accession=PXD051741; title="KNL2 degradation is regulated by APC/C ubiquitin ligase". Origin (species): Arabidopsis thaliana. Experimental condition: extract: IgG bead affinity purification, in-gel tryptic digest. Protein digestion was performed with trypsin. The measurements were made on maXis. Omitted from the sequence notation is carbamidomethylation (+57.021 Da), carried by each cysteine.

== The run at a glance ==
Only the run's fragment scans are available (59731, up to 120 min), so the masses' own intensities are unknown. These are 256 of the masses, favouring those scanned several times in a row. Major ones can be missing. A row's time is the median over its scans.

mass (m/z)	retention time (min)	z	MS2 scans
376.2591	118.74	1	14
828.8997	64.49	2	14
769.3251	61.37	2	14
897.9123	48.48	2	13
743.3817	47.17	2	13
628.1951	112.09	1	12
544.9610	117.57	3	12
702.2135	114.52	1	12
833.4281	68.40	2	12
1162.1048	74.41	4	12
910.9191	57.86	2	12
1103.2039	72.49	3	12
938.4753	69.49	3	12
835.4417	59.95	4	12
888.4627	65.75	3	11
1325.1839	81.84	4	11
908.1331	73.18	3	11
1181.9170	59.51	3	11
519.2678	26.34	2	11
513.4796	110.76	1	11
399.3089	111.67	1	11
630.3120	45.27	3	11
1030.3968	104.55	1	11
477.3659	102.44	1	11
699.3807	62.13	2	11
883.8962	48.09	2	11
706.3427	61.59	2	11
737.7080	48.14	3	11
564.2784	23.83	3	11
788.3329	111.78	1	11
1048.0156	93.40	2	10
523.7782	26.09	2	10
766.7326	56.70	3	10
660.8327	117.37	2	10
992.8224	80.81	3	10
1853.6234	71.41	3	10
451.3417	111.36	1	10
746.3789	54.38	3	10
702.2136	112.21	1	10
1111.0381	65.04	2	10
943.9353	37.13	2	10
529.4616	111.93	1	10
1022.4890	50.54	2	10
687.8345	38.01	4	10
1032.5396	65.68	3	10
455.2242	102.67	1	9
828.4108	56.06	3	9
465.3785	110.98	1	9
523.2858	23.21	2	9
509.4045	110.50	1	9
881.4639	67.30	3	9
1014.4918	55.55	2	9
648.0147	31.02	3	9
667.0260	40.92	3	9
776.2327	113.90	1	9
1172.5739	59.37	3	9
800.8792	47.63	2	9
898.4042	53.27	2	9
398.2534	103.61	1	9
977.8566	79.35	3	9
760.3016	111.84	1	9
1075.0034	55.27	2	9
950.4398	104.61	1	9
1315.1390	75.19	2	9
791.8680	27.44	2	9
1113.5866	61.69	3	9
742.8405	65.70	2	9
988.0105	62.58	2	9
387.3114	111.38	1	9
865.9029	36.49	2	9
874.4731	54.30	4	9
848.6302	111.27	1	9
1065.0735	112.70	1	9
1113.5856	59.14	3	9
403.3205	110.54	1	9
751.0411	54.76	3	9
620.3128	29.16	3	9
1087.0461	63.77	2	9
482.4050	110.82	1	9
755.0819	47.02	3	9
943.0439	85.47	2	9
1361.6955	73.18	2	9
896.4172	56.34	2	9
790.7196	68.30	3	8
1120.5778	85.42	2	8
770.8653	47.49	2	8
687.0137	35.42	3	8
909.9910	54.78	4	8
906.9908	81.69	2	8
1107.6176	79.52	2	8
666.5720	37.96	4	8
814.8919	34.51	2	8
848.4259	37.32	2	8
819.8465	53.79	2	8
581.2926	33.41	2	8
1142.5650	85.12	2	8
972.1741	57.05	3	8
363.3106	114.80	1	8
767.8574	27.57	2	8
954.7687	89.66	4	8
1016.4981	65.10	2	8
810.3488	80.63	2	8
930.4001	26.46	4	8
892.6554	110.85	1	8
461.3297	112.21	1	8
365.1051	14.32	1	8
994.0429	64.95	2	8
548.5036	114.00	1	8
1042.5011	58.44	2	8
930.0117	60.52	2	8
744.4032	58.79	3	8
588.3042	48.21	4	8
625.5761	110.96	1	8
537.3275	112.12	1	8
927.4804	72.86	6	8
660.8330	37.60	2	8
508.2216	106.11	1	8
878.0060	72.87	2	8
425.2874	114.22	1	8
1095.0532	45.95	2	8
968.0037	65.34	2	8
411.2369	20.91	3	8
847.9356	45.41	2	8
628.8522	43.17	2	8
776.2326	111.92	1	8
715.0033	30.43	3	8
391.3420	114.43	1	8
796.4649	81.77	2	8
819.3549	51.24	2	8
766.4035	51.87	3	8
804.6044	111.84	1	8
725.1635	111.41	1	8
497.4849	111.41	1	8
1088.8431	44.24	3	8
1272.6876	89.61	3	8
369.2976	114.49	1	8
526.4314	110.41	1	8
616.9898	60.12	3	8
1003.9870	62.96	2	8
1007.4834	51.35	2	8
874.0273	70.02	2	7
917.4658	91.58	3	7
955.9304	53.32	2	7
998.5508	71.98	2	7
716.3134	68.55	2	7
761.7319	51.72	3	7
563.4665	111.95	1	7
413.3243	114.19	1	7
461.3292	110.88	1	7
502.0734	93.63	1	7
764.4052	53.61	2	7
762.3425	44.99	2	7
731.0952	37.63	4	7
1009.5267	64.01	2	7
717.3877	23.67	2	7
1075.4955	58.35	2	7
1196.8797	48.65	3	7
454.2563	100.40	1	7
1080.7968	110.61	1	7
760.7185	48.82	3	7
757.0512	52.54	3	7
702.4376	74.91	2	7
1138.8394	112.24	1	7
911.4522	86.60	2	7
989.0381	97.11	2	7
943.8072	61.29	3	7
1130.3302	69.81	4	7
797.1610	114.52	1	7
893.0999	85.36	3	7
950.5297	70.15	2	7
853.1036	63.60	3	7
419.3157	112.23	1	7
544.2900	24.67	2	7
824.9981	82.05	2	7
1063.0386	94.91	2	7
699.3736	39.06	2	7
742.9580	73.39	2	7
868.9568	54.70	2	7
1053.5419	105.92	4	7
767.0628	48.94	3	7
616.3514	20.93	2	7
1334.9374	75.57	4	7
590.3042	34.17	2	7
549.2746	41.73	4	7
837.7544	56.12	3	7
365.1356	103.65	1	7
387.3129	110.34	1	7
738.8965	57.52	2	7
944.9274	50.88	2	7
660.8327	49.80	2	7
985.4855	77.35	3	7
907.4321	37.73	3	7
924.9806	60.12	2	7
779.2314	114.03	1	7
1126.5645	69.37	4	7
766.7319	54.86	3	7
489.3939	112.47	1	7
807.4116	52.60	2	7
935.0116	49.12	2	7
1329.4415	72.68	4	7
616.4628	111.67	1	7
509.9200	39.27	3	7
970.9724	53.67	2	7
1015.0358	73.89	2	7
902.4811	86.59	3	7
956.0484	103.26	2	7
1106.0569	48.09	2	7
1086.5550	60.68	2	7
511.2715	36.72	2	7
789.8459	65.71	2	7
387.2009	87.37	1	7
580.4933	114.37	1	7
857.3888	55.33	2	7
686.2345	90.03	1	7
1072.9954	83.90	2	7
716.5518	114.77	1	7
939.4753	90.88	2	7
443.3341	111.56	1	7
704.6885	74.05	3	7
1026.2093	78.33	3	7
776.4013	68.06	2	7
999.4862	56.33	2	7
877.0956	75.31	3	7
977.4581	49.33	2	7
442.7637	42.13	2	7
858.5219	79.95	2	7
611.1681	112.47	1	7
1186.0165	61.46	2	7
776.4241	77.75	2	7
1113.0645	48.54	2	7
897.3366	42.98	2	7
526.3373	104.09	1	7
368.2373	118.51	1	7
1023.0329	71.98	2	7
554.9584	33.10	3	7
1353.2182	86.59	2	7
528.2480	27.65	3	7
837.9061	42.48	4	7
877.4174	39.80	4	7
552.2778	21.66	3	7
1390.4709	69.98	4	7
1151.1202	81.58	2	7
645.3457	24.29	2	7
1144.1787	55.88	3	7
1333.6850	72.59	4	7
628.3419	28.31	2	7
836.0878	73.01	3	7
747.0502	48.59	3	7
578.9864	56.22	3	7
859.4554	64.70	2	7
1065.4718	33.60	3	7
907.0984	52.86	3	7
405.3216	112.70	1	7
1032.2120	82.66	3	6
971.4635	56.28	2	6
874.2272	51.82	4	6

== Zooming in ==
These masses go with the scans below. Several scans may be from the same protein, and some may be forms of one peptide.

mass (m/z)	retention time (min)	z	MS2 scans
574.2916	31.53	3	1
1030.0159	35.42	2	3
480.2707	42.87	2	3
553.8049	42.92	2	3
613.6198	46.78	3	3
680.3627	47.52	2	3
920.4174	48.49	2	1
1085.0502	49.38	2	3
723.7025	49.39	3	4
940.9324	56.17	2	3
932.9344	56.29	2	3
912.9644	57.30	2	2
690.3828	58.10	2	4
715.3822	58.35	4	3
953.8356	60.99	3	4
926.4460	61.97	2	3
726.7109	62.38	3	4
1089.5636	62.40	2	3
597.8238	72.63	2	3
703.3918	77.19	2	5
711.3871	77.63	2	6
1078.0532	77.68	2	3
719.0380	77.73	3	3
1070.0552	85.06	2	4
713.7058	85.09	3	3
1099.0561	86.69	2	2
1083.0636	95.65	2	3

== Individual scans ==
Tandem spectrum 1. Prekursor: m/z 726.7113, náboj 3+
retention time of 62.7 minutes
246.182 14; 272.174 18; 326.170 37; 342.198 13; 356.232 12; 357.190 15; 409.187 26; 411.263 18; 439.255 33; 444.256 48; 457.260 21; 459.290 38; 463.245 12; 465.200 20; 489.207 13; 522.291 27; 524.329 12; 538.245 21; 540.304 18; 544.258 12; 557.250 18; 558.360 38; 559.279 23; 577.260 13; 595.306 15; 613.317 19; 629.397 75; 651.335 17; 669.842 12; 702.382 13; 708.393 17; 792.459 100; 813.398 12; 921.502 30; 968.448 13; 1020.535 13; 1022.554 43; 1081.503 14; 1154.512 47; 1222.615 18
Candidate: SSLPVELTEAETEYAVNVVK (high, 90%)
Source protein: Coatomer subunit gamma (At4g34450, Q0WW26)
Annotated peaks: y2 at 246.18, PVE internal at 326.17, LPVE internal at 439.26, y4 at 459.29, TEYA internal at 465.20, PVELT internal at 540.30, y5 at 558.36, b6-H2O at 595.31, b6 at 613.32, y6 at 629.40, b7-H2O at 708.39, y7 at 792.46, y8 at 921.50, y9 at 1022.55

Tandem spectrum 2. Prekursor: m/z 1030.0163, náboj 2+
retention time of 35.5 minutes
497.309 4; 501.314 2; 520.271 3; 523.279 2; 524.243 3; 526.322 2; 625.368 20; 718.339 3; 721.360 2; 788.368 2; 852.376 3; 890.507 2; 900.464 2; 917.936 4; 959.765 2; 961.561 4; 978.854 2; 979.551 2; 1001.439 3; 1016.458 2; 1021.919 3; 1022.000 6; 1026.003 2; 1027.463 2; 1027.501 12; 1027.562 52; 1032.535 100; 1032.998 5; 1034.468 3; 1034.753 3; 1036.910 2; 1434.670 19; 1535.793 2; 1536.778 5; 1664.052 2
Candidate: KPTGLGAPPAAPASGFDGYER (high, 90%)
Source protein: Coatomer subunit gamma (At4g34450, Q0WW26)
Annotated peaks: b5 at 497.31, y4 at 524.24, b7 at 625.37, b10 at 890.51, b11 at 961.56, y9 at 1001.44, y14 at 1434.67, b17 at 1535.79

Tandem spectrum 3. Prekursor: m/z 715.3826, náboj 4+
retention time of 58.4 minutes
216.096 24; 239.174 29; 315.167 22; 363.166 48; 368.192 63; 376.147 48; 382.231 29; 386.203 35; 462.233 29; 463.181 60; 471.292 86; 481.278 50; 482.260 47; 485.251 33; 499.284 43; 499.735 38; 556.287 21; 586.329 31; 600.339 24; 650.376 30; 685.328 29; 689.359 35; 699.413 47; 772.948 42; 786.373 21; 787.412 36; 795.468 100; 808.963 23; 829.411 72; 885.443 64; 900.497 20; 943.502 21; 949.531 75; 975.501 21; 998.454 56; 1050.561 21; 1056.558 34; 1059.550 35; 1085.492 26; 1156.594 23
Candidate: ALNSLPYDSPGQAFVVFEKPAGVPAVGK (high, 90%)
Source protein: Coatomer subunit gamma (At4g34450, Q0WW26)
Annotated peaks: LNS internal at 315.17, b4-H2O at 368.19, b4 at 386.20, PYDS internal at 463.18, y5 at 471.29, b5-H2O at 481.28, b5-NH3 at 482.26, b5 at 499.28, y12++ at 600.34, y14++ at 699.41, y15++ at 772.95, y23+++ at 787.41, y9 at 795.47, y19++ at 949.53, y21++ at 1050.56

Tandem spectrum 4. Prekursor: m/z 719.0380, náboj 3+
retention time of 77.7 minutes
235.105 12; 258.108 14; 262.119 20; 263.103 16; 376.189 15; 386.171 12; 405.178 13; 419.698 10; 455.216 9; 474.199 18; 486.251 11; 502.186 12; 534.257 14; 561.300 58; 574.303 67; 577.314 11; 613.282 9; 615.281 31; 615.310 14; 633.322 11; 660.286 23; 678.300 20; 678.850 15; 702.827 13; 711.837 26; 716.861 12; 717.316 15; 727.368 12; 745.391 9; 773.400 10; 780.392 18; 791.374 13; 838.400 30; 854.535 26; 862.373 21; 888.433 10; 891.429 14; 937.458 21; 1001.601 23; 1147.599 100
Candidate: DFLFGSLEVPLVNM[Oxidation]ETSLK (high, 90%)
Source protein: Coatomer subunit gamma (At4g34450, Q0WW26)
Annotated peaks: a2 at 235.11, b2 at 263.10, b3 at 376.19, y7++ at 419.70, y10++ at 574.30, y5 at 577.31, b7 at 780.39, y7 at 838.40, b8-H2O at 891.43, y8 at 937.46, y10 at 1147.60

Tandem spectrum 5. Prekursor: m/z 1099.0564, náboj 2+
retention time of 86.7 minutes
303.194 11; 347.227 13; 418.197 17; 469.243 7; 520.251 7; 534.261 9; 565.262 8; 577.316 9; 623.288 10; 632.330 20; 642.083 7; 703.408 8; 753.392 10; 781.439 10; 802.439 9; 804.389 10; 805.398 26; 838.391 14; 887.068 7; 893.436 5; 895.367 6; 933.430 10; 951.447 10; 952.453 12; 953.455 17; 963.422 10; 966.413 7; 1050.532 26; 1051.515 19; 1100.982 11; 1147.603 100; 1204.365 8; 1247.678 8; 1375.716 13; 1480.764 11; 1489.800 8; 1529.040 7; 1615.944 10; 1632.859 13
Candidate: [Acetyl]-DFLFGSLEVPLVNM[Oxidation]ETSLK (very low, 35%)
Source protein: Coatomer subunit gamma (At4g34450, Q0WW26), if the peptide is right
Annotated peaks: y3 at 347.23, b3 at 418.20, b4 at 565.26, y5 at 577.32, b7-H2O at 804.39, y7 at 838.39, b8-H2O at 933.43, b8 at 951.45, b8 isotope at 952.45, b9 at 1050.53, y10 at 1147.60, y12 at 1375.72, y15 at 1632.86

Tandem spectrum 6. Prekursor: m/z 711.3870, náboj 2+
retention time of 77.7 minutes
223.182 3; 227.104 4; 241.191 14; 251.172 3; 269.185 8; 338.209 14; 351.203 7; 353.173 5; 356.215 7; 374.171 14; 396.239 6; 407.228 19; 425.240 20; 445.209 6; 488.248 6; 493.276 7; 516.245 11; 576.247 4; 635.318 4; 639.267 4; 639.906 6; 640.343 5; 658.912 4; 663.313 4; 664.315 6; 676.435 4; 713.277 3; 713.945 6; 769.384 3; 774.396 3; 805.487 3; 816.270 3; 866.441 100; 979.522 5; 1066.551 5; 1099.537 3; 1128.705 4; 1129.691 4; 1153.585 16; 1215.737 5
Candidate: [Acetyl]-LLSSIPEFAAFGK (high, 85%)
Source protein: Coatomer subunit gamma (At4g34450, Q0WW26)
Annotated peaks: PE internal at 227.10, a2 at 241.19, b2-H2O at 251.17, b2 at 269.19, b3-H2O at 338.21, y3 at 351.20, b3 at 356.22, PEF internal at 374.17, b4-H2O at 425.24, PEFA internal at 445.21, y5 at 493.28, PEFAA internal at 516.25, y6 at 640.34, PEFAAF internal at 663.31, y7 at 769.38, y8 at 866.44, y9 at 979.52, y10 at 1066.55, y11 at 1153.59

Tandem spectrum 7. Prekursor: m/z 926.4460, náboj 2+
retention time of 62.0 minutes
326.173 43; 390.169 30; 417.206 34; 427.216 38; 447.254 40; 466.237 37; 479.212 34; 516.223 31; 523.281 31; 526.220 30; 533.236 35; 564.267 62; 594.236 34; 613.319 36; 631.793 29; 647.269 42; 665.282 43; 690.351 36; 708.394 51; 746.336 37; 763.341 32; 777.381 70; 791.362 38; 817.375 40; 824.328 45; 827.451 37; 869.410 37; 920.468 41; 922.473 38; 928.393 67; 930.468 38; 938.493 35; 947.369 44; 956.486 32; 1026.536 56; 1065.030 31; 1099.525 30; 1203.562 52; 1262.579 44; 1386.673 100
Candidate: SSLPVELTEAETEYAVN (moderate, 80%)
Source protein: Coatomer subunit gamma (At4g34450, Q0WW26), if the peptide is right
Annotated peaks: y4 at 466.24, b6 at 613.32, b7-H2O at 708.39, b8 at 827.45, b9-H2O at 938.49, b9 at 956.49, b13 at 1386.67

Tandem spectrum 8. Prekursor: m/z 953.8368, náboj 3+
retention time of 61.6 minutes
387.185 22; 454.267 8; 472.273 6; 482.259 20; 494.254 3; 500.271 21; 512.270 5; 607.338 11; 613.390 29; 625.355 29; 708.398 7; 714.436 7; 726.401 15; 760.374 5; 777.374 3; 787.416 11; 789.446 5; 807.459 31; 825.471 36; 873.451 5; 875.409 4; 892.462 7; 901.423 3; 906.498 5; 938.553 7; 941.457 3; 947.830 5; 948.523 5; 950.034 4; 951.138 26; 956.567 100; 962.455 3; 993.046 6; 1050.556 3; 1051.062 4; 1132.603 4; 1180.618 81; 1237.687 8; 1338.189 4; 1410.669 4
Relative to scan 3, the neutral mass is about 0.99 Da heavier. The peaks in common include that scan's y21++. Moved by the same mass: scan 3's b4 to 387.19, b5 to 500.27.
Candidate: ALN[Deamidated]SLPYDSPGQAFVVFEKPAGVPAVGK (low, 60%)
Source protein: Coatomer subunit gamma (At4g34450, Q0WW26), if the peptide is right
Annotated peaks: b4 at 387.19, y5-NH3 at 454.27, a5 at 472.27, b5-H2O at 482.26, b5 at 500.27, b7 at 760.37, b8 at 875.41, y26+++ at 892.46, parent-H2O+++ at 947.83, b9 at 962.46, y20++ at 993.05, y21++ at 1050.56, y21++ isotope at 1051.06, y23++ at 1180.62, y26++ at 1338.19

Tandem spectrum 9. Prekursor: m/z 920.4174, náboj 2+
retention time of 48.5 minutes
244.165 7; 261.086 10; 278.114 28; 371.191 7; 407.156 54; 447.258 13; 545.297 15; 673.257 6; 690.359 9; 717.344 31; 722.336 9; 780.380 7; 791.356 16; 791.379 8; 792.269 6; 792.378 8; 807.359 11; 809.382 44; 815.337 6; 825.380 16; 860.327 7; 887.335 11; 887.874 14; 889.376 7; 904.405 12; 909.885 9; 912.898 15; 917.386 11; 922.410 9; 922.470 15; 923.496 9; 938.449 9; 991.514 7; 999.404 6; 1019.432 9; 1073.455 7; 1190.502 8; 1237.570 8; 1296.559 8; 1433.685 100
Candidate: NYEPSEEAFDIN[Deamidated]SVPK (moderate, 70%)
Source protein: Coatomer subunit gamma (At4g34450, Q0WW26), if the peptide is right
Annotated peaks: y2 at 244.17, b2-NH3 at 261.09, b2 at 278.11, b3 at 407.16, y5 at 545.30, y13++ at 717.34, y9 at 991.51, y13 at 1433.69

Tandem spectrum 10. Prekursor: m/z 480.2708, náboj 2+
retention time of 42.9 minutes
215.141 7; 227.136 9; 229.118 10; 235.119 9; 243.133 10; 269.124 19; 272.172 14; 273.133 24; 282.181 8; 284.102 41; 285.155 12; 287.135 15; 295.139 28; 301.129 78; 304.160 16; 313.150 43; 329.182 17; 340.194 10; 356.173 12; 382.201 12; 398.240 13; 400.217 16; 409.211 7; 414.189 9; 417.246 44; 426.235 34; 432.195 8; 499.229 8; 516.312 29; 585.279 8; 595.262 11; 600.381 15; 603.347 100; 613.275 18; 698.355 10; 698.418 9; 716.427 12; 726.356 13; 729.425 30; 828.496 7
Candidate: MVESLKPR (moderate, 80%)
Source protein: Coatomer subunit gamma (At4g34450, Q0WW26), if the peptide is right
Annotated peaks: y2 at 272.17, y5 at 600.38, y6 at 729.43, y7 at 828.50

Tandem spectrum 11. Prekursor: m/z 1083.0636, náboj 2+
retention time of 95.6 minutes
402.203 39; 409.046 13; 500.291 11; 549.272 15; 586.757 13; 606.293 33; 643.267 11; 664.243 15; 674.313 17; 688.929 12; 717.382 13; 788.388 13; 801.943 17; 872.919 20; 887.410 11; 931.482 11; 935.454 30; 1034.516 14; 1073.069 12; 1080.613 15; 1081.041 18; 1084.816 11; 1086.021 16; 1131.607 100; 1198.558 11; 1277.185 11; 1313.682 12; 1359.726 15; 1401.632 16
Candidate: [Delta:H(2)C(2)]-DFLFGSLEVPLVNMETSLK (low, 40%)
Source protein: Coatomer subunit gamma (At4g34450, Q0WW26), if the peptide is right
Annotated peaks: b3 at 402.20, b4 at 549.27, b5 at 606.29, b8 at 935.45, b9 at 1034.52, y10 at 1131.61, y12 at 1359.73

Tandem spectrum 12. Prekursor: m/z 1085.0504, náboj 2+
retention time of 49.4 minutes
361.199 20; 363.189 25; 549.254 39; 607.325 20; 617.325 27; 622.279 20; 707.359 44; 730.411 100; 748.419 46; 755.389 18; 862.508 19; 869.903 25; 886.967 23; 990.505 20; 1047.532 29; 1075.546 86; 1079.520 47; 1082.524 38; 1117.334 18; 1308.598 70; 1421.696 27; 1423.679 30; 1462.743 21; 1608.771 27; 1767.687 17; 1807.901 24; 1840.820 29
Candidate: ATLYLSVLGGDGTVDTDKESK (high, 90%)
Source protein: Coatomer subunit gamma (At4g34450, Q0WW26)
Annotated peaks: y3 at 363.19, y6 at 707.36, b7-H2O at 730.41, b7 at 748.42, y19-NH3++ at 990.51, y10 at 1079.52, y13 at 1308.60, y14 at 1421.70, b15 at 1462.74

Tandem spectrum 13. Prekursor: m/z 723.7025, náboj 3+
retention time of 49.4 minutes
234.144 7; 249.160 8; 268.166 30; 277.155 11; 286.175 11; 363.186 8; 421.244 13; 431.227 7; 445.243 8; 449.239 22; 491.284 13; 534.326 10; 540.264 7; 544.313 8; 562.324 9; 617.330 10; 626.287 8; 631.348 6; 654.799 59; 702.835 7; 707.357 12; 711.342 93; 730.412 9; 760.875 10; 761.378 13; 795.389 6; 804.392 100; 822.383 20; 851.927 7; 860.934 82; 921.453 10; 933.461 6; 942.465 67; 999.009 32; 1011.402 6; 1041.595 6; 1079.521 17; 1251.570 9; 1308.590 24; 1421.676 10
Same neutral mass as scan 12, in a different charge state and at about the same time. Shared peaks include scan 12's y3, y6, y10, y13 and y14.
Candidate: ATLYLSVLGGDGTVDTDKESK (very high, 99%)
Source protein: Coatomer subunit gamma (At4g34450, Q0WW26)
Annotated peaks: y2 at 234.14, LY-CO internal at 249.16, b3-H2O at 268.17, LY internal at 277.16, b3 at 286.18, y3 at 363.19, a4 at 421.24, b4-H2O at 431.23, b4 at 449.24, y4 at 491.28, a5 at 534.33, y10++ at 540.26, b5-H2O at 544.31, b5 at 562.32, y12++ at 626.29, b6-H2O at 631.35, y13++ at 654.80, y6 at 707.36, y14++ at 711.34, b7-H2O at 730.41, y15++ at 760.88, y15++ isotope at 761.38, y16-H2O++ at 795.39, y16++ at 804.39, y7 at 822.38, y17-H2O++ at 851.93, y17++ at 860.93, y8 at 921.45, y18-H2O++ at 933.46, y18++ at 942.47, y19++ at 999.01, y10 at 1079.52, y12 at 1251.57, y13 at 1308.59, y14 at 1421.68

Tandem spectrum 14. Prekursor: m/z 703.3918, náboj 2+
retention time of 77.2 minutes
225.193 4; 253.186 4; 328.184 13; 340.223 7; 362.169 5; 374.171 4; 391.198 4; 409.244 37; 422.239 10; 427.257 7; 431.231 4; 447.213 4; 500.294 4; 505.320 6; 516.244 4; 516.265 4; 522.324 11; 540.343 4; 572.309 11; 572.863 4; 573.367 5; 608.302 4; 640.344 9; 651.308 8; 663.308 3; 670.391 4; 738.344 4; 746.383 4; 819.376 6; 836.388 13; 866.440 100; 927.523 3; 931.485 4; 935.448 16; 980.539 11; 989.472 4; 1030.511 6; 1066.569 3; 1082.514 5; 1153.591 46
Compared with scan 6, the neutral mass is about 15.99 Da lighter. The peaks in common include scan 6's y6, y8, y10 and y11. Shifted by that mass: that scan's b3 to 340.22.
Candidate: [Delta:H(2)C(2)]-LLSSIPEFAAFGK (high, 85%)
Source protein: Coatomer subunit gamma (At4g34450, Q0WW26)
Annotated peaks: a2 at 225.19, b3 at 340.22, PEF internal at 374.17, b4-H2O at 409.24, y4 at 422.24, b4 at 427.26, PEFAA internal at 516.24, b5-H2O at 522.32, b5 at 540.34, y6 at 640.34, y8 at 866.44, y10 at 1066.57, y11 at 1153.59

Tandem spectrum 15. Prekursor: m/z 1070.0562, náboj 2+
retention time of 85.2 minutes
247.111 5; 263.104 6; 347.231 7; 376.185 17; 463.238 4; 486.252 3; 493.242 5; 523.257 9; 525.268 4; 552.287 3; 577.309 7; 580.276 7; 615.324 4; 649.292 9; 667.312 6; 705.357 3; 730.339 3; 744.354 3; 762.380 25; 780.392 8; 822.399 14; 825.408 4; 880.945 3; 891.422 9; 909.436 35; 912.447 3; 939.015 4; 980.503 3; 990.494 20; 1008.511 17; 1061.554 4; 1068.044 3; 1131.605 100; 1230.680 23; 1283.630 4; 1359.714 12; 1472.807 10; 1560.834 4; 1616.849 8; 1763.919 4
Relative to scan 4, this peptide measures about 15.99 Da lighter. Shared peaks include that scan's b2, b3, b7 and y5. Shifted by that mass: scan 4's y7 to 822.40, y10 to 1131.61.
Candidate: DFLFGSLEVPLVNMETSLK (very high, 99%)
Source protein: Coatomer subunit gamma (At4g34450, Q0WW26)
Annotated peaks: b2 at 263.10, y3 at 347.23, b3 at 376.19, b4 at 523.26, y5 at 577.31, b5 at 580.28, b6-H2O at 649.29, b6 at 667.31, b7-H2O at 762.38, b7 at 780.39, y7 at 822.40, b8-H2O at 891.42, b8 at 909.44, y17++ at 939.02, a9 at 980.50, b9-H2O at 990.49, b9 at 1008.51, parent-NH3++ at 1061.55, y10 at 1131.61, y11 at 1230.68, y12 at 1359.71, y13 at 1472.81, y15 at 1616.85, y16 at 1763.92

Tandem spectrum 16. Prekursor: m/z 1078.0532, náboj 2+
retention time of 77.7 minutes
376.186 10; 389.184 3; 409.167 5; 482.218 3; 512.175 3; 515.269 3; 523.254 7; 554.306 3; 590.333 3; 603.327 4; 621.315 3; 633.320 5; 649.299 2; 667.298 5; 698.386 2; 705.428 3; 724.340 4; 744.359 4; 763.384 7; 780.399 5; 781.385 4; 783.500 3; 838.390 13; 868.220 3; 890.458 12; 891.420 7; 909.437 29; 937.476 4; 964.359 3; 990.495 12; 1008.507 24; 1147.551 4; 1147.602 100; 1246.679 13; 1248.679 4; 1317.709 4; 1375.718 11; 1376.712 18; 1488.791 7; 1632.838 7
Same neutral mass as scan 4, in a different charge state and at about the same time. Recurring here: scan 4's b3, b7, y7, y8 and y10.
Candidate: DFLFGSLEVPLVNM[Oxidation]ETSLK (high, 90%)
Source protein: Coatomer subunit gamma (At4g34450, Q0WW26)
Annotated peaks: b3 at 376.19, b4 at 523.25, b6-H2O at 649.30, b6 at 667.30, b7 at 780.40, y7 at 838.39, y16++ at 890.46, b8-H2O at 891.42, b8 at 909.44, y8 at 937.48, b9-H2O at 990.50, b9 at 1008.51, y10 at 1147.60, y11 at 1246.68, b12 at 1317.71, y12 at 1375.72, y12 isotope at 1376.71, y13 at 1488.79, y15 at 1632.84

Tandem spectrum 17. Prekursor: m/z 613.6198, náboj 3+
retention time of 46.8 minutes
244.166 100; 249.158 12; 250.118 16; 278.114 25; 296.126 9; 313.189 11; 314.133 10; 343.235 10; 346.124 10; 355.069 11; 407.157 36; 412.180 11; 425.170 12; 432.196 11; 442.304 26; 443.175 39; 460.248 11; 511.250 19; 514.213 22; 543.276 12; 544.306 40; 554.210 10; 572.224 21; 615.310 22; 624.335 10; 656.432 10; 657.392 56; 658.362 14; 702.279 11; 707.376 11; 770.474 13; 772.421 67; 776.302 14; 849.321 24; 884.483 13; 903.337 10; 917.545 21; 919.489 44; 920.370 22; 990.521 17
Candidate: NYEPSEEAFDINSVPK (very high, 99%)
Source protein: Coatomer subunit gamma (At4g34450, Q0WW26)
Annotated peaks: y2 at 244.17, a2 at 250.12, b2 at 278.11, EPS-H2O internal at 296.13, EPS internal at 314.13, y3 at 343.24, SEE internal at 346.12, b3 at 407.16, EPSE internal at 443.18, y8++ at 460.25, PSEEA internal at 514.21, y5 at 544.31, y6 at 657.39, b6-H2O at 702.28, y7 at 772.42, b7 at 849.32, b8-NH3 at 903.34, y8 at 919.49, b8 at 920.37, y9 at 990.52

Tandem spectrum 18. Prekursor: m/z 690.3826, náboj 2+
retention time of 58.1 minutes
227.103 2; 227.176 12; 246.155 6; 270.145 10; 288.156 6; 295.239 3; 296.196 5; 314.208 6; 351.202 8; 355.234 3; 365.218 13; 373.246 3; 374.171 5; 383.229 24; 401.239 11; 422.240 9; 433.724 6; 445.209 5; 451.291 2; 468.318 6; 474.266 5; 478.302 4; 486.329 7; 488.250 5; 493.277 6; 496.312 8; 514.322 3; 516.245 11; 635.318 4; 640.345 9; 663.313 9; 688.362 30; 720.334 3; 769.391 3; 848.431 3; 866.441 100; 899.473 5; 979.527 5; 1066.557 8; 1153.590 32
Compared with scan 14, this peptide measures about 26.02 Da lighter. Shared peaks include that scan's y4, y6, y8, y10 and y11. Shifted by that mass: scan 14's b3 to 314.21, b4 to 401.24, b5 to 514.32.
Candidate: LLSSIPEFAAFGK (very high, 99%)
Source protein: Coatomer subunit gamma (At4g34450, Q0WW26)
Annotated peaks: PE internal at 227.10, b2 at 227.18, LSS-H2O internal at 270.15, LSS internal at 288.16, b3-H2O at 296.20, b3 at 314.21, y3 at 351.20, a4 at 373.25, PEF internal at 374.17, b4-H2O at 383.23, b4 at 401.24, y4 at 422.24, y8++ at 433.72, PEFA internal at 445.21, a5 at 486.33, y5 at 493.28, b5-H2O at 496.31, b5 at 514.32, PEFAA internal at 516.25, y6 at 640.35, PEFAAF internal at 663.31, y7 at 769.39, y8-H2O at 848.43, y8 at 866.44, y9 at 979.53, y10 at 1066.56, y11 at 1153.59

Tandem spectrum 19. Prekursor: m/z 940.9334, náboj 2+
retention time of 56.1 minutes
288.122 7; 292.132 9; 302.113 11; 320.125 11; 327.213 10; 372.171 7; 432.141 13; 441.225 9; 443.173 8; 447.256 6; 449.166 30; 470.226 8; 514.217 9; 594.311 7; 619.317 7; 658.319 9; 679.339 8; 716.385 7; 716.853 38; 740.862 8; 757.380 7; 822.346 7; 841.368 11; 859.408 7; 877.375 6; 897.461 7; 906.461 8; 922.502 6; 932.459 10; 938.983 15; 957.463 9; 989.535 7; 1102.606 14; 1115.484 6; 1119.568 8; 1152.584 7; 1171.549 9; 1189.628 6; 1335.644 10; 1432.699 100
Candidate: [Acetyl]-NYEPSEEAFDINSVPK (very low, 30%)
Source protein: Coatomer subunit gamma (At4g34450, Q0WW26), if the peptide is right
Annotated peaks: a2 at 292.13, b2-H2O at 302.11, b2 at 320.13, b3-NH3 at 432.14, b3 at 449.17, PSEEA internal at 514.22, y13++ at 716.85, y10 at 1119.57, y12 at 1335.64, y13 at 1432.70

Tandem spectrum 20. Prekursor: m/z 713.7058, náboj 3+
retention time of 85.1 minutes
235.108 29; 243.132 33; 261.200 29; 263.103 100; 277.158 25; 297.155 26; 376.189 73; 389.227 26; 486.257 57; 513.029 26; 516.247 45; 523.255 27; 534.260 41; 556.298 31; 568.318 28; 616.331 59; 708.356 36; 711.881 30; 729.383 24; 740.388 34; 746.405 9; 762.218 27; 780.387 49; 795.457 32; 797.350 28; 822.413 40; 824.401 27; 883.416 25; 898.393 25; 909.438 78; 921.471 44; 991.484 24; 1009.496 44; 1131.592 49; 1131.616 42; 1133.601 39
The same neutral mass as scan 15, at another charge and at about the same time. Shared peaks include that scan's b2, b3, b4, b7, b8, y7 and y10.
Candidate: DFLFGSLEVPLVNMETSLK (very high, 99%)
Source protein: Coatomer subunit gamma (At4g34450, Q0WW26)
Annotated peaks: a2 at 235.11, b2 at 263.10, b3 at 376.19, b4 at 523.26, y6 at 708.36, b7 at 780.39, y7 at 822.41, b8 at 909.44, y8 at 921.47, y10 at 1131.62

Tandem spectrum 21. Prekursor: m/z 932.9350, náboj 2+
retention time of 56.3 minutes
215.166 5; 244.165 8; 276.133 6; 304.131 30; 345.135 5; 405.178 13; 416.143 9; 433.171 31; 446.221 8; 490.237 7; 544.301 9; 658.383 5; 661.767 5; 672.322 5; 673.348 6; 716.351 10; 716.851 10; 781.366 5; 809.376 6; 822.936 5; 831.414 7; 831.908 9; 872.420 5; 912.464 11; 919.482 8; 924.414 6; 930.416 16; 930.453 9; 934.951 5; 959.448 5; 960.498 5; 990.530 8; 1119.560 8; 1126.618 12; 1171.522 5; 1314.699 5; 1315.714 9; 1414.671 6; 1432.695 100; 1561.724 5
Candidate: [Delta:H(2)C(2)]-NYEPSEEAFDINSVPK (very low, 35%)
Source protein: Coatomer subunit gamma (At4g34450, Q0WW26), if the peptide is right
Annotated peaks: y2 at 244.17, a2 at 276.13, b2 at 304.13, a3 at 405.18, b3-NH3 at 416.14, b3 at 433.17, y5 at 544.30, y13++ at 716.85, y14++ at 781.37, y8 at 919.48, parent-NH3++ at 924.41, y9 at 990.53, y10 at 1119.56, y13-H2O at 1414.67, y13 at 1432.70, y14 at 1561.72

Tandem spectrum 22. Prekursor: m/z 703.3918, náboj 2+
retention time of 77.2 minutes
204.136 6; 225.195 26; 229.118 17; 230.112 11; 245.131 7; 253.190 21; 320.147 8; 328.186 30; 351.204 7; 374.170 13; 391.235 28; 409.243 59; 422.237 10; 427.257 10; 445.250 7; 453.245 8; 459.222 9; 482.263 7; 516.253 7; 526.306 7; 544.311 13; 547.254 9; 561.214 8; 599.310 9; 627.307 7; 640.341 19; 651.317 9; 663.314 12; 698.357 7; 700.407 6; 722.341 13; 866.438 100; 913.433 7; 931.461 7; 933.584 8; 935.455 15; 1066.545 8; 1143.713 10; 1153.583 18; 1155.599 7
Same precursor as scan 14 and at about the same time. Recurring here: scan 14's b4, y4, y6, y8, y10 and y11.
Candidate: [Delta:H(2)C(2)]-LLSSIPEFAAFGK (high, 85%)
Source protein: Coatomer subunit gamma (At4g34450, Q0WW26)
Annotated peaks: y2 at 204.14, a2 at 225.20, b2 at 253.19, y3 at 351.20, PEF internal at 374.17, b4-H2O at 409.24, y4 at 422.24, b4 at 427.26, y6 at 640.34, PEFAAF internal at 663.31, y8 at 866.44, y10 at 1066.55, y11 at 1153.58

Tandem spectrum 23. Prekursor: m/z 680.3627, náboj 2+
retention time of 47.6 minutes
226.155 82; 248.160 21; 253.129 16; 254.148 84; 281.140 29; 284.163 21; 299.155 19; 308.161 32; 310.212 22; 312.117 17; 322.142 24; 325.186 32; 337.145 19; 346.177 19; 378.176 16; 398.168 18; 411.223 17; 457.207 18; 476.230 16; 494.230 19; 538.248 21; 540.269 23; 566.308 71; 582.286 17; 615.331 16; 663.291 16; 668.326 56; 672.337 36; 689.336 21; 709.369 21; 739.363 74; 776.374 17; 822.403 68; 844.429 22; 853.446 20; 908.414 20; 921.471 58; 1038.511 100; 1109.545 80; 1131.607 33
Compared with scan 20, the neutral mass is about 779.38 Da lighter. Shared peaks include that scan's y7, y8 and y10.
Candidate: EVPLVNMETSLK (moderate, 80%)
Source protein: Coatomer subunit gamma (At4g34450, Q0WW26), if the peptide is right
Annotated peaks: b3-H2O at 308.16, VPL internal at 310.21, y6-NH3++ at 346.18, y10++ at 566.31, y7 at 822.40, y8 at 921.47, y10 at 1131.61

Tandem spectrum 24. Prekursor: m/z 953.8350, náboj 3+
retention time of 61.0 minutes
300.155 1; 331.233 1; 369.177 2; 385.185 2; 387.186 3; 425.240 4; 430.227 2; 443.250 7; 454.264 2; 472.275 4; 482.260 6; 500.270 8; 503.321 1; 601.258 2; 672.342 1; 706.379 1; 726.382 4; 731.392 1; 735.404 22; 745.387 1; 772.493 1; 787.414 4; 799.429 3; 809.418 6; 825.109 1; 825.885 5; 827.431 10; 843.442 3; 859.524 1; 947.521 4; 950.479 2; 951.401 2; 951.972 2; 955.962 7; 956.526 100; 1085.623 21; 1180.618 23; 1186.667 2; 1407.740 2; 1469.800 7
Candidate: ALN[Deamidated]SLPYDSPGQAFVVFEKPAGVPAVGK (low, 55%)
Source protein: Coatomer subunit gamma (At4g34450, Q0WW26), if the peptide is right
Annotated peaks: b3 at 300.16, b4-H2O at 369.18, b4 at 387.19, y5-NH3 at 454.26, a5 at 472.28, b5-H2O at 482.26, b5 at 500.27, y23++ at 1180.62

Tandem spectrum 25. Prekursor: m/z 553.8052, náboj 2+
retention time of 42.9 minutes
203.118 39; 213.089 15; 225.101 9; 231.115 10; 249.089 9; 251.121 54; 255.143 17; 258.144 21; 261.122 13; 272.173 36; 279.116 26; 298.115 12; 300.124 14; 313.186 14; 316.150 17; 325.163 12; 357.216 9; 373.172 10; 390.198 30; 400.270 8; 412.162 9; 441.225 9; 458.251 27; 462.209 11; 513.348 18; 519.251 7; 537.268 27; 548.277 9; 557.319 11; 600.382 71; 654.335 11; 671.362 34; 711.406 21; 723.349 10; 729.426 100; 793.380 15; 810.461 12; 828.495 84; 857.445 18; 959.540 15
Candidate: FMVESLKPR (very high, 99%)
Source protein: Coatomer subunit gamma (At4g34450, Q0WW26)
Annotated peaks: MV internal at 231.12, a2 at 251.12, y2-NH3 at 255.14, y2 at 272.17, b2 at 279.12, VES internal at 316.15, y3 at 400.27, y4 at 513.35, y5 at 600.38, y6-H2O at 711.41, y6 at 729.43, y7 at 828.50, y8 at 959.54

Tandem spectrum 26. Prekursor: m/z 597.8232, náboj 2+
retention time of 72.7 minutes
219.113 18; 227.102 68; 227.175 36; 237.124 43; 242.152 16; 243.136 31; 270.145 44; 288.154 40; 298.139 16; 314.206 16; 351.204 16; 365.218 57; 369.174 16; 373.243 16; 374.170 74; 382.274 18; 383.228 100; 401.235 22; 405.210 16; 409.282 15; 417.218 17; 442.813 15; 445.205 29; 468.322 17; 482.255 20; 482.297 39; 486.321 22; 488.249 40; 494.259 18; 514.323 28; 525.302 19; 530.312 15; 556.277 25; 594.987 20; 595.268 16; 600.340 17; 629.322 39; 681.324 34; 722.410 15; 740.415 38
Relative to scan 18, the neutral mass is about 185.12 Da lighter. Recurring here: scan 18's b2, b3, b4 and b5. Moved by the same mass: scan 18's y4 to 237.12 (y2 here), y8 to 681.32 (y6 here).
Candidate: LLSSIPEFAAF (very high, 99%)
Source protein: Coatomer subunit gamma (At4g34450, Q0WW26)
Annotated peaks: y2-H2O at 219.11, b2 at 227.18, y2 at 237.12, LSS-H2O internal at 270.15, LSS internal at 288.15, b3 at 314.21, a4 at 373.24, PEF internal at 374.17, b4-H2O at 383.23, b4 at 401.24, PEFA internal at 445.21, b5 at 514.32, y6 at 681.32, b7-H2O at 722.41, b7 at 740.42

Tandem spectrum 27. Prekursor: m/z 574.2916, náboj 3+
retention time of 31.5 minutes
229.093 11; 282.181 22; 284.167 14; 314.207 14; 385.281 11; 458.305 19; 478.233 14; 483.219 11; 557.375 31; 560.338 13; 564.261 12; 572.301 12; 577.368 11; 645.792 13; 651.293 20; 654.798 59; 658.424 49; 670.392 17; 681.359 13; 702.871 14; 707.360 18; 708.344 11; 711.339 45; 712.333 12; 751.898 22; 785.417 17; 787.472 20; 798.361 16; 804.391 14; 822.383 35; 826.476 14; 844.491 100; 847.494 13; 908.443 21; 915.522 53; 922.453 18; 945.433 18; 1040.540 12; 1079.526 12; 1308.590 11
Compared with scan 13, this peptide measures about 448.23 Da lighter. Shared peaks include scan 13's y6, y7, y10, y13, y13++, y14++ and y16++.
Candidate: LSVLGGDGTVDTDKESK (high, 90%)
Source protein: Coatomer subunit gamma (At4g34450, Q0WW26)
Annotated peaks: b3-H2O at 282.18, y13-H2O++ at 645.79, y13++ at 654.80, b8-H2O at 681.36, y6 at 707.36, y14++ at 711.34, y16++ at 804.39, y7 at 822.38, y10 at 1079.53, y13 at 1308.59

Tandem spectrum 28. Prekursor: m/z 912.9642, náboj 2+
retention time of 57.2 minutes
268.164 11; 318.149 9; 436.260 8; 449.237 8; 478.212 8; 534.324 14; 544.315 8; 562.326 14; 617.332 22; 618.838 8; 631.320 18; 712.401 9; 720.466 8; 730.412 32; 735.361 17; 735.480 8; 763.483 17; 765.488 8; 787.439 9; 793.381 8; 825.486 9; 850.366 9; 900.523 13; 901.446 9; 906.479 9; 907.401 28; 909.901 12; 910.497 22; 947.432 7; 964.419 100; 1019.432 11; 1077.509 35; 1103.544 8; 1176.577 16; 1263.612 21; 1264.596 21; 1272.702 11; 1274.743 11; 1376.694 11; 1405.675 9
Compared with scan 13, this peptide measures about 344.17 Da lighter. Recurring here: that scan's b4 and b5. Shifted by that mass: that scan's y7 to 478.21 (y4 here), y10 to 735.36 (y7 here), y12 to 907.40 (y9 here), y13 to 964.42 (y10 here), y14 to 1077.51 (y11 here).
Candidate: ATLYLSVLGGDGTVDTDK (very high, 99%)
Source protein: Coatomer subunit gamma (At4g34450, Q0WW26)
Annotated peaks: b3-H2O at 268.16, b4 at 449.24, y4 at 478.21, b5-H2O at 544.32, b5 at 562.33, b7-H2O at 730.41, y7 at 735.36, y8 at 850.37, b9-H2O at 900.52, y9 at 907.40, y10 at 964.42, y11 at 1077.51, y12 at 1176.58, y13 at 1263.61, y14 at 1376.69

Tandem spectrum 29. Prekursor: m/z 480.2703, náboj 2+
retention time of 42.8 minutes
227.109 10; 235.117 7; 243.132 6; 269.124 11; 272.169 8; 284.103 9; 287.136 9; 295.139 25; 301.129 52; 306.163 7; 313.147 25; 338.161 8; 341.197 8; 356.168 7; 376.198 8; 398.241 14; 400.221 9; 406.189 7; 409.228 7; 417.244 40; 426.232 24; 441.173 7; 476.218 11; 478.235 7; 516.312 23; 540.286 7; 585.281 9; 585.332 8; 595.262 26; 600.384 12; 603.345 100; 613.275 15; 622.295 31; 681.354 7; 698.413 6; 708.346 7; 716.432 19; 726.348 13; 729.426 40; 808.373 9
Compared with scan 25, the neutral mass is about 147.07 Da lighter. Recurring here: scan 25's y2, y5 and y6.
Candidate: MVESLKPR (moderate, 65%)
Source protein: Coatomer subunit gamma (At4g34450, Q0WW26), if the peptide is right
Annotated peaks: y2 at 272.17, y5 at 600.38, y6 at 729.43

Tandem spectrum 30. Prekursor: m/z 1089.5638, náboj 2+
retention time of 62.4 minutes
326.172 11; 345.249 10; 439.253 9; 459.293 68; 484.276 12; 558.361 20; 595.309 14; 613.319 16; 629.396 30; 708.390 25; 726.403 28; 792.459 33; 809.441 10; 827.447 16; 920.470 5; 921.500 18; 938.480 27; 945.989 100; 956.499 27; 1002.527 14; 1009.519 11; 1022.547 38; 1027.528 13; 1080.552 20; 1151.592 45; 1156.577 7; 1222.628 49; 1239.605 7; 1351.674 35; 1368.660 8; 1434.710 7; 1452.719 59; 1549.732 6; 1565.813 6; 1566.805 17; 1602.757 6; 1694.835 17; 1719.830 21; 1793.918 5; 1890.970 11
Same neutral mass as scan 1, in a different charge state and at about the same time. Shared peaks include that scan's b6, y4, y5, y6, y7, y8 and y9.
Candidate: SSLPVELTEAETEYAVNVVK (very high, 99%)
Source protein: Coatomer subunit gamma (At4g34450, Q0WW26)
Annotated peaks: PVE internal at 326.17, y3 at 345.25, LPVE internal at 439.25, y4 at 459.29, b5 at 484.28, y5 at 558.36, b6-H2O at 595.31, b6 at 613.32, y6 at 629.40, b7-H2O at 708.39, b7 at 726.40, y7 at 792.46, b8-H2O at 809.44, b8 at 827.45, y8 at 921.50, b9-H2O at 938.48, y17++ at 945.99, b9 at 956.50, y18++ at 1002.53, b10-H2O at 1009.52, y9 at 1022.55, b10 at 1027.53, parent-H2O++ at 1080.55, y10 at 1151.59, b11 at 1156.58, y11 at 1222.63, b12-H2O at 1239.61, y12 at 1351.67, b13-H2O at 1368.66, y13-H2O at 1434.71, y13 at 1452.72, b14 at 1549.73, y14 at 1565.81, b15-H2O at 1602.76, y15 at 1694.84, b16 at 1719.83, y16 at 1793.92, y17 at 1890.97

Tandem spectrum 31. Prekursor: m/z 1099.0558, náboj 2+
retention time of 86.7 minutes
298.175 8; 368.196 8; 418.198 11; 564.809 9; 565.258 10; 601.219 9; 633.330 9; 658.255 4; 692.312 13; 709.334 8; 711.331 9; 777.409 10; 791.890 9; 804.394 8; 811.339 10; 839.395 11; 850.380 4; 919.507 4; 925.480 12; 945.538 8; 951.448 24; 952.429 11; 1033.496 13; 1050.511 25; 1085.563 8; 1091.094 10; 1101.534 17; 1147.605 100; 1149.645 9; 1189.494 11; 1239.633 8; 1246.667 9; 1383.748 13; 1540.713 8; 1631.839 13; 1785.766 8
Candidate: [Acetyl]-DFLFGSLEVPLVNM[Oxidation]ETSLK (very low, 35%)
Source protein: Coatomer subunit gamma (At4g34450, Q0WW26), if the peptide is right
Annotated peaks: b3 at 418.20, b4 at 565.26, b7-H2O at 804.39, b8 at 951.45, b9 at 1050.51, y10 at 1147.61, y11 at 1246.67

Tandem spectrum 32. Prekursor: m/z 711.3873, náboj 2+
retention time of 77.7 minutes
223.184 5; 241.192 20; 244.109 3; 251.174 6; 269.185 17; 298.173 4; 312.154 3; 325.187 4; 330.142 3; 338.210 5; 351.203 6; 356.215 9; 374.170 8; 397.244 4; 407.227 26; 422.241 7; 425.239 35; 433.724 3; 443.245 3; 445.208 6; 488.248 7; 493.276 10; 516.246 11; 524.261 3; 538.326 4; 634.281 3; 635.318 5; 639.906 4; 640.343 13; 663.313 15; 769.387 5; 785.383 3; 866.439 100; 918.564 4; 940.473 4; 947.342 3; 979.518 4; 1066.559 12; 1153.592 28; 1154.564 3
The same precursor as scan 6 and at about the same time. Shared peaks include scan 6's y3, y5, y6, y7, y8, y9, y10 and y11.
Candidate: [Acetyl]-LLSSIPEFAAFGK (high, 85%)
Source protein: Coatomer subunit gamma (At4g34450, Q0WW26)
Annotated peaks: a2 at 241.19, b2-H2O at 251.17, b2 at 269.19, SIP internal at 298.17, b3-H2O at 338.21, y3 at 351.20, b3 at 356.22, PEF internal at 374.17, y4 at 422.24, b4-H2O at 425.24, y8++ at 433.72, b4 at 443.25, PEFA internal at 445.21, y5 at 493.28, PEFAA internal at 516.25, b5-H2O at 538.33, y6 at 640.34, PEFAAF internal at 663.31, y7 at 769.39, y8 at 866.44, y9 at 979.52, y10 at 1066.56, y11 at 1153.59

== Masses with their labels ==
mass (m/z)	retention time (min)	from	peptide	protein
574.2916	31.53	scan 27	LSVLGGDGTVDTDKESK	At4g34450
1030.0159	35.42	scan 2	KPTGLGAPPAAPASGFDGYER	At4g34450
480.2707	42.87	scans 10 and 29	MVESLKPR (uncertain)	At4g34450, if the peptide is right
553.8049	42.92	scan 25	FMVESLKPR	At4g34450
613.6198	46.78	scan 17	NYEPSEEAFDINSVPK	At4g34450
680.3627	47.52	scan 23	EVPLVNMETSLK (uncertain)	At4g34450, if the peptide is right
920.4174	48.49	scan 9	NYEPSEEAFDIN[Deamidated]SVPK (uncertain)	At4g34450, if the peptide is right
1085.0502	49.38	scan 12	ATLYLSVLGGDGTVDTDKESK	At4g34450
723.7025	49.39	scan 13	ATLYLSVLGGDGTVDTDKESK	At4g34450
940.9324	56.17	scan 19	[Acetyl]-NYEPSEEAFDINSVPK (only a guess)	At4g34450, if the peptide is right
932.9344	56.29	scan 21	[Delta:H(2)C(2)]-NYEPSEEAFDINSVPK (only a guess)	At4g34450, if the peptide is right
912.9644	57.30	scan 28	ATLYLSVLGGDGTVDTDK	At4g34450
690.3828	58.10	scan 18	LLSSIPEFAAFGK	At4g34450
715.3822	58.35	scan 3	ALNSLPYDSPGQAFVVFEKPAGVPAVGK	At4g34450
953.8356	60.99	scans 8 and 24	ALN[Deamidated]SLPYDSPGQAFVVFEKPAGVPAVGK (uncertain)	At4g34450, if the peptide is right
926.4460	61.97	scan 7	SSLPVELTEAETEYAVN (uncertain)	At4g34450, if the peptide is right
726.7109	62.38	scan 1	SSLPVELTEAETEYAVNVVK	At4g34450
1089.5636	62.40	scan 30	SSLPVELTEAETEYAVNVVK	At4g34450
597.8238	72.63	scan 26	LLSSIPEFAAF	At4g34450
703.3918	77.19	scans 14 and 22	[Delta:H(2)C(2)]-LLSSIPEFAAFGK	At4g34450
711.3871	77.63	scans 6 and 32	[Acetyl]-LLSSIPEFAAFGK	At4g34450
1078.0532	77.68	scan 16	DFLFGSLEVPLVNM[Oxidation]ETSLK	At4g34450
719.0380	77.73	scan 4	DFLFGSLEVPLVNM[Oxidation]ETSLK	At4g34450
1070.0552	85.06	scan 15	DFLFGSLEVPLVNMETSLK	At4g34450
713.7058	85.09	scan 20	DFLFGSLEVPLVNMETSLK	At4g34450
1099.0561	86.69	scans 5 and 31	[Acetyl]-DFLFGSLEVPLVNM[Oxidation]ETSLK (only a guess)	At4g34450, if the peptide is right
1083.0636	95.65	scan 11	[Delta:H(2)C(2)]-DFLFGSLEVPLVNMETSLK (only a guess)	At4g34450, if the peptide is right

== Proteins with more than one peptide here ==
- Scans 1, 2, 3, 4, 6, 12, 13, 14, 15, 16, 17, 18, 20, 22, 25, 26, 27, 28, 30 and 32: 11 peptides of Coatomer subunit gamma (At4g34450, Q0WW26). These scans cover residues 505-513, 533-588, 604-637, 641-660 and 704-731 of its 886 residues. Scans 5, 7, 8, 9, 10, 11, 19, 21, 23, 24, 29 and 31 may belong here too.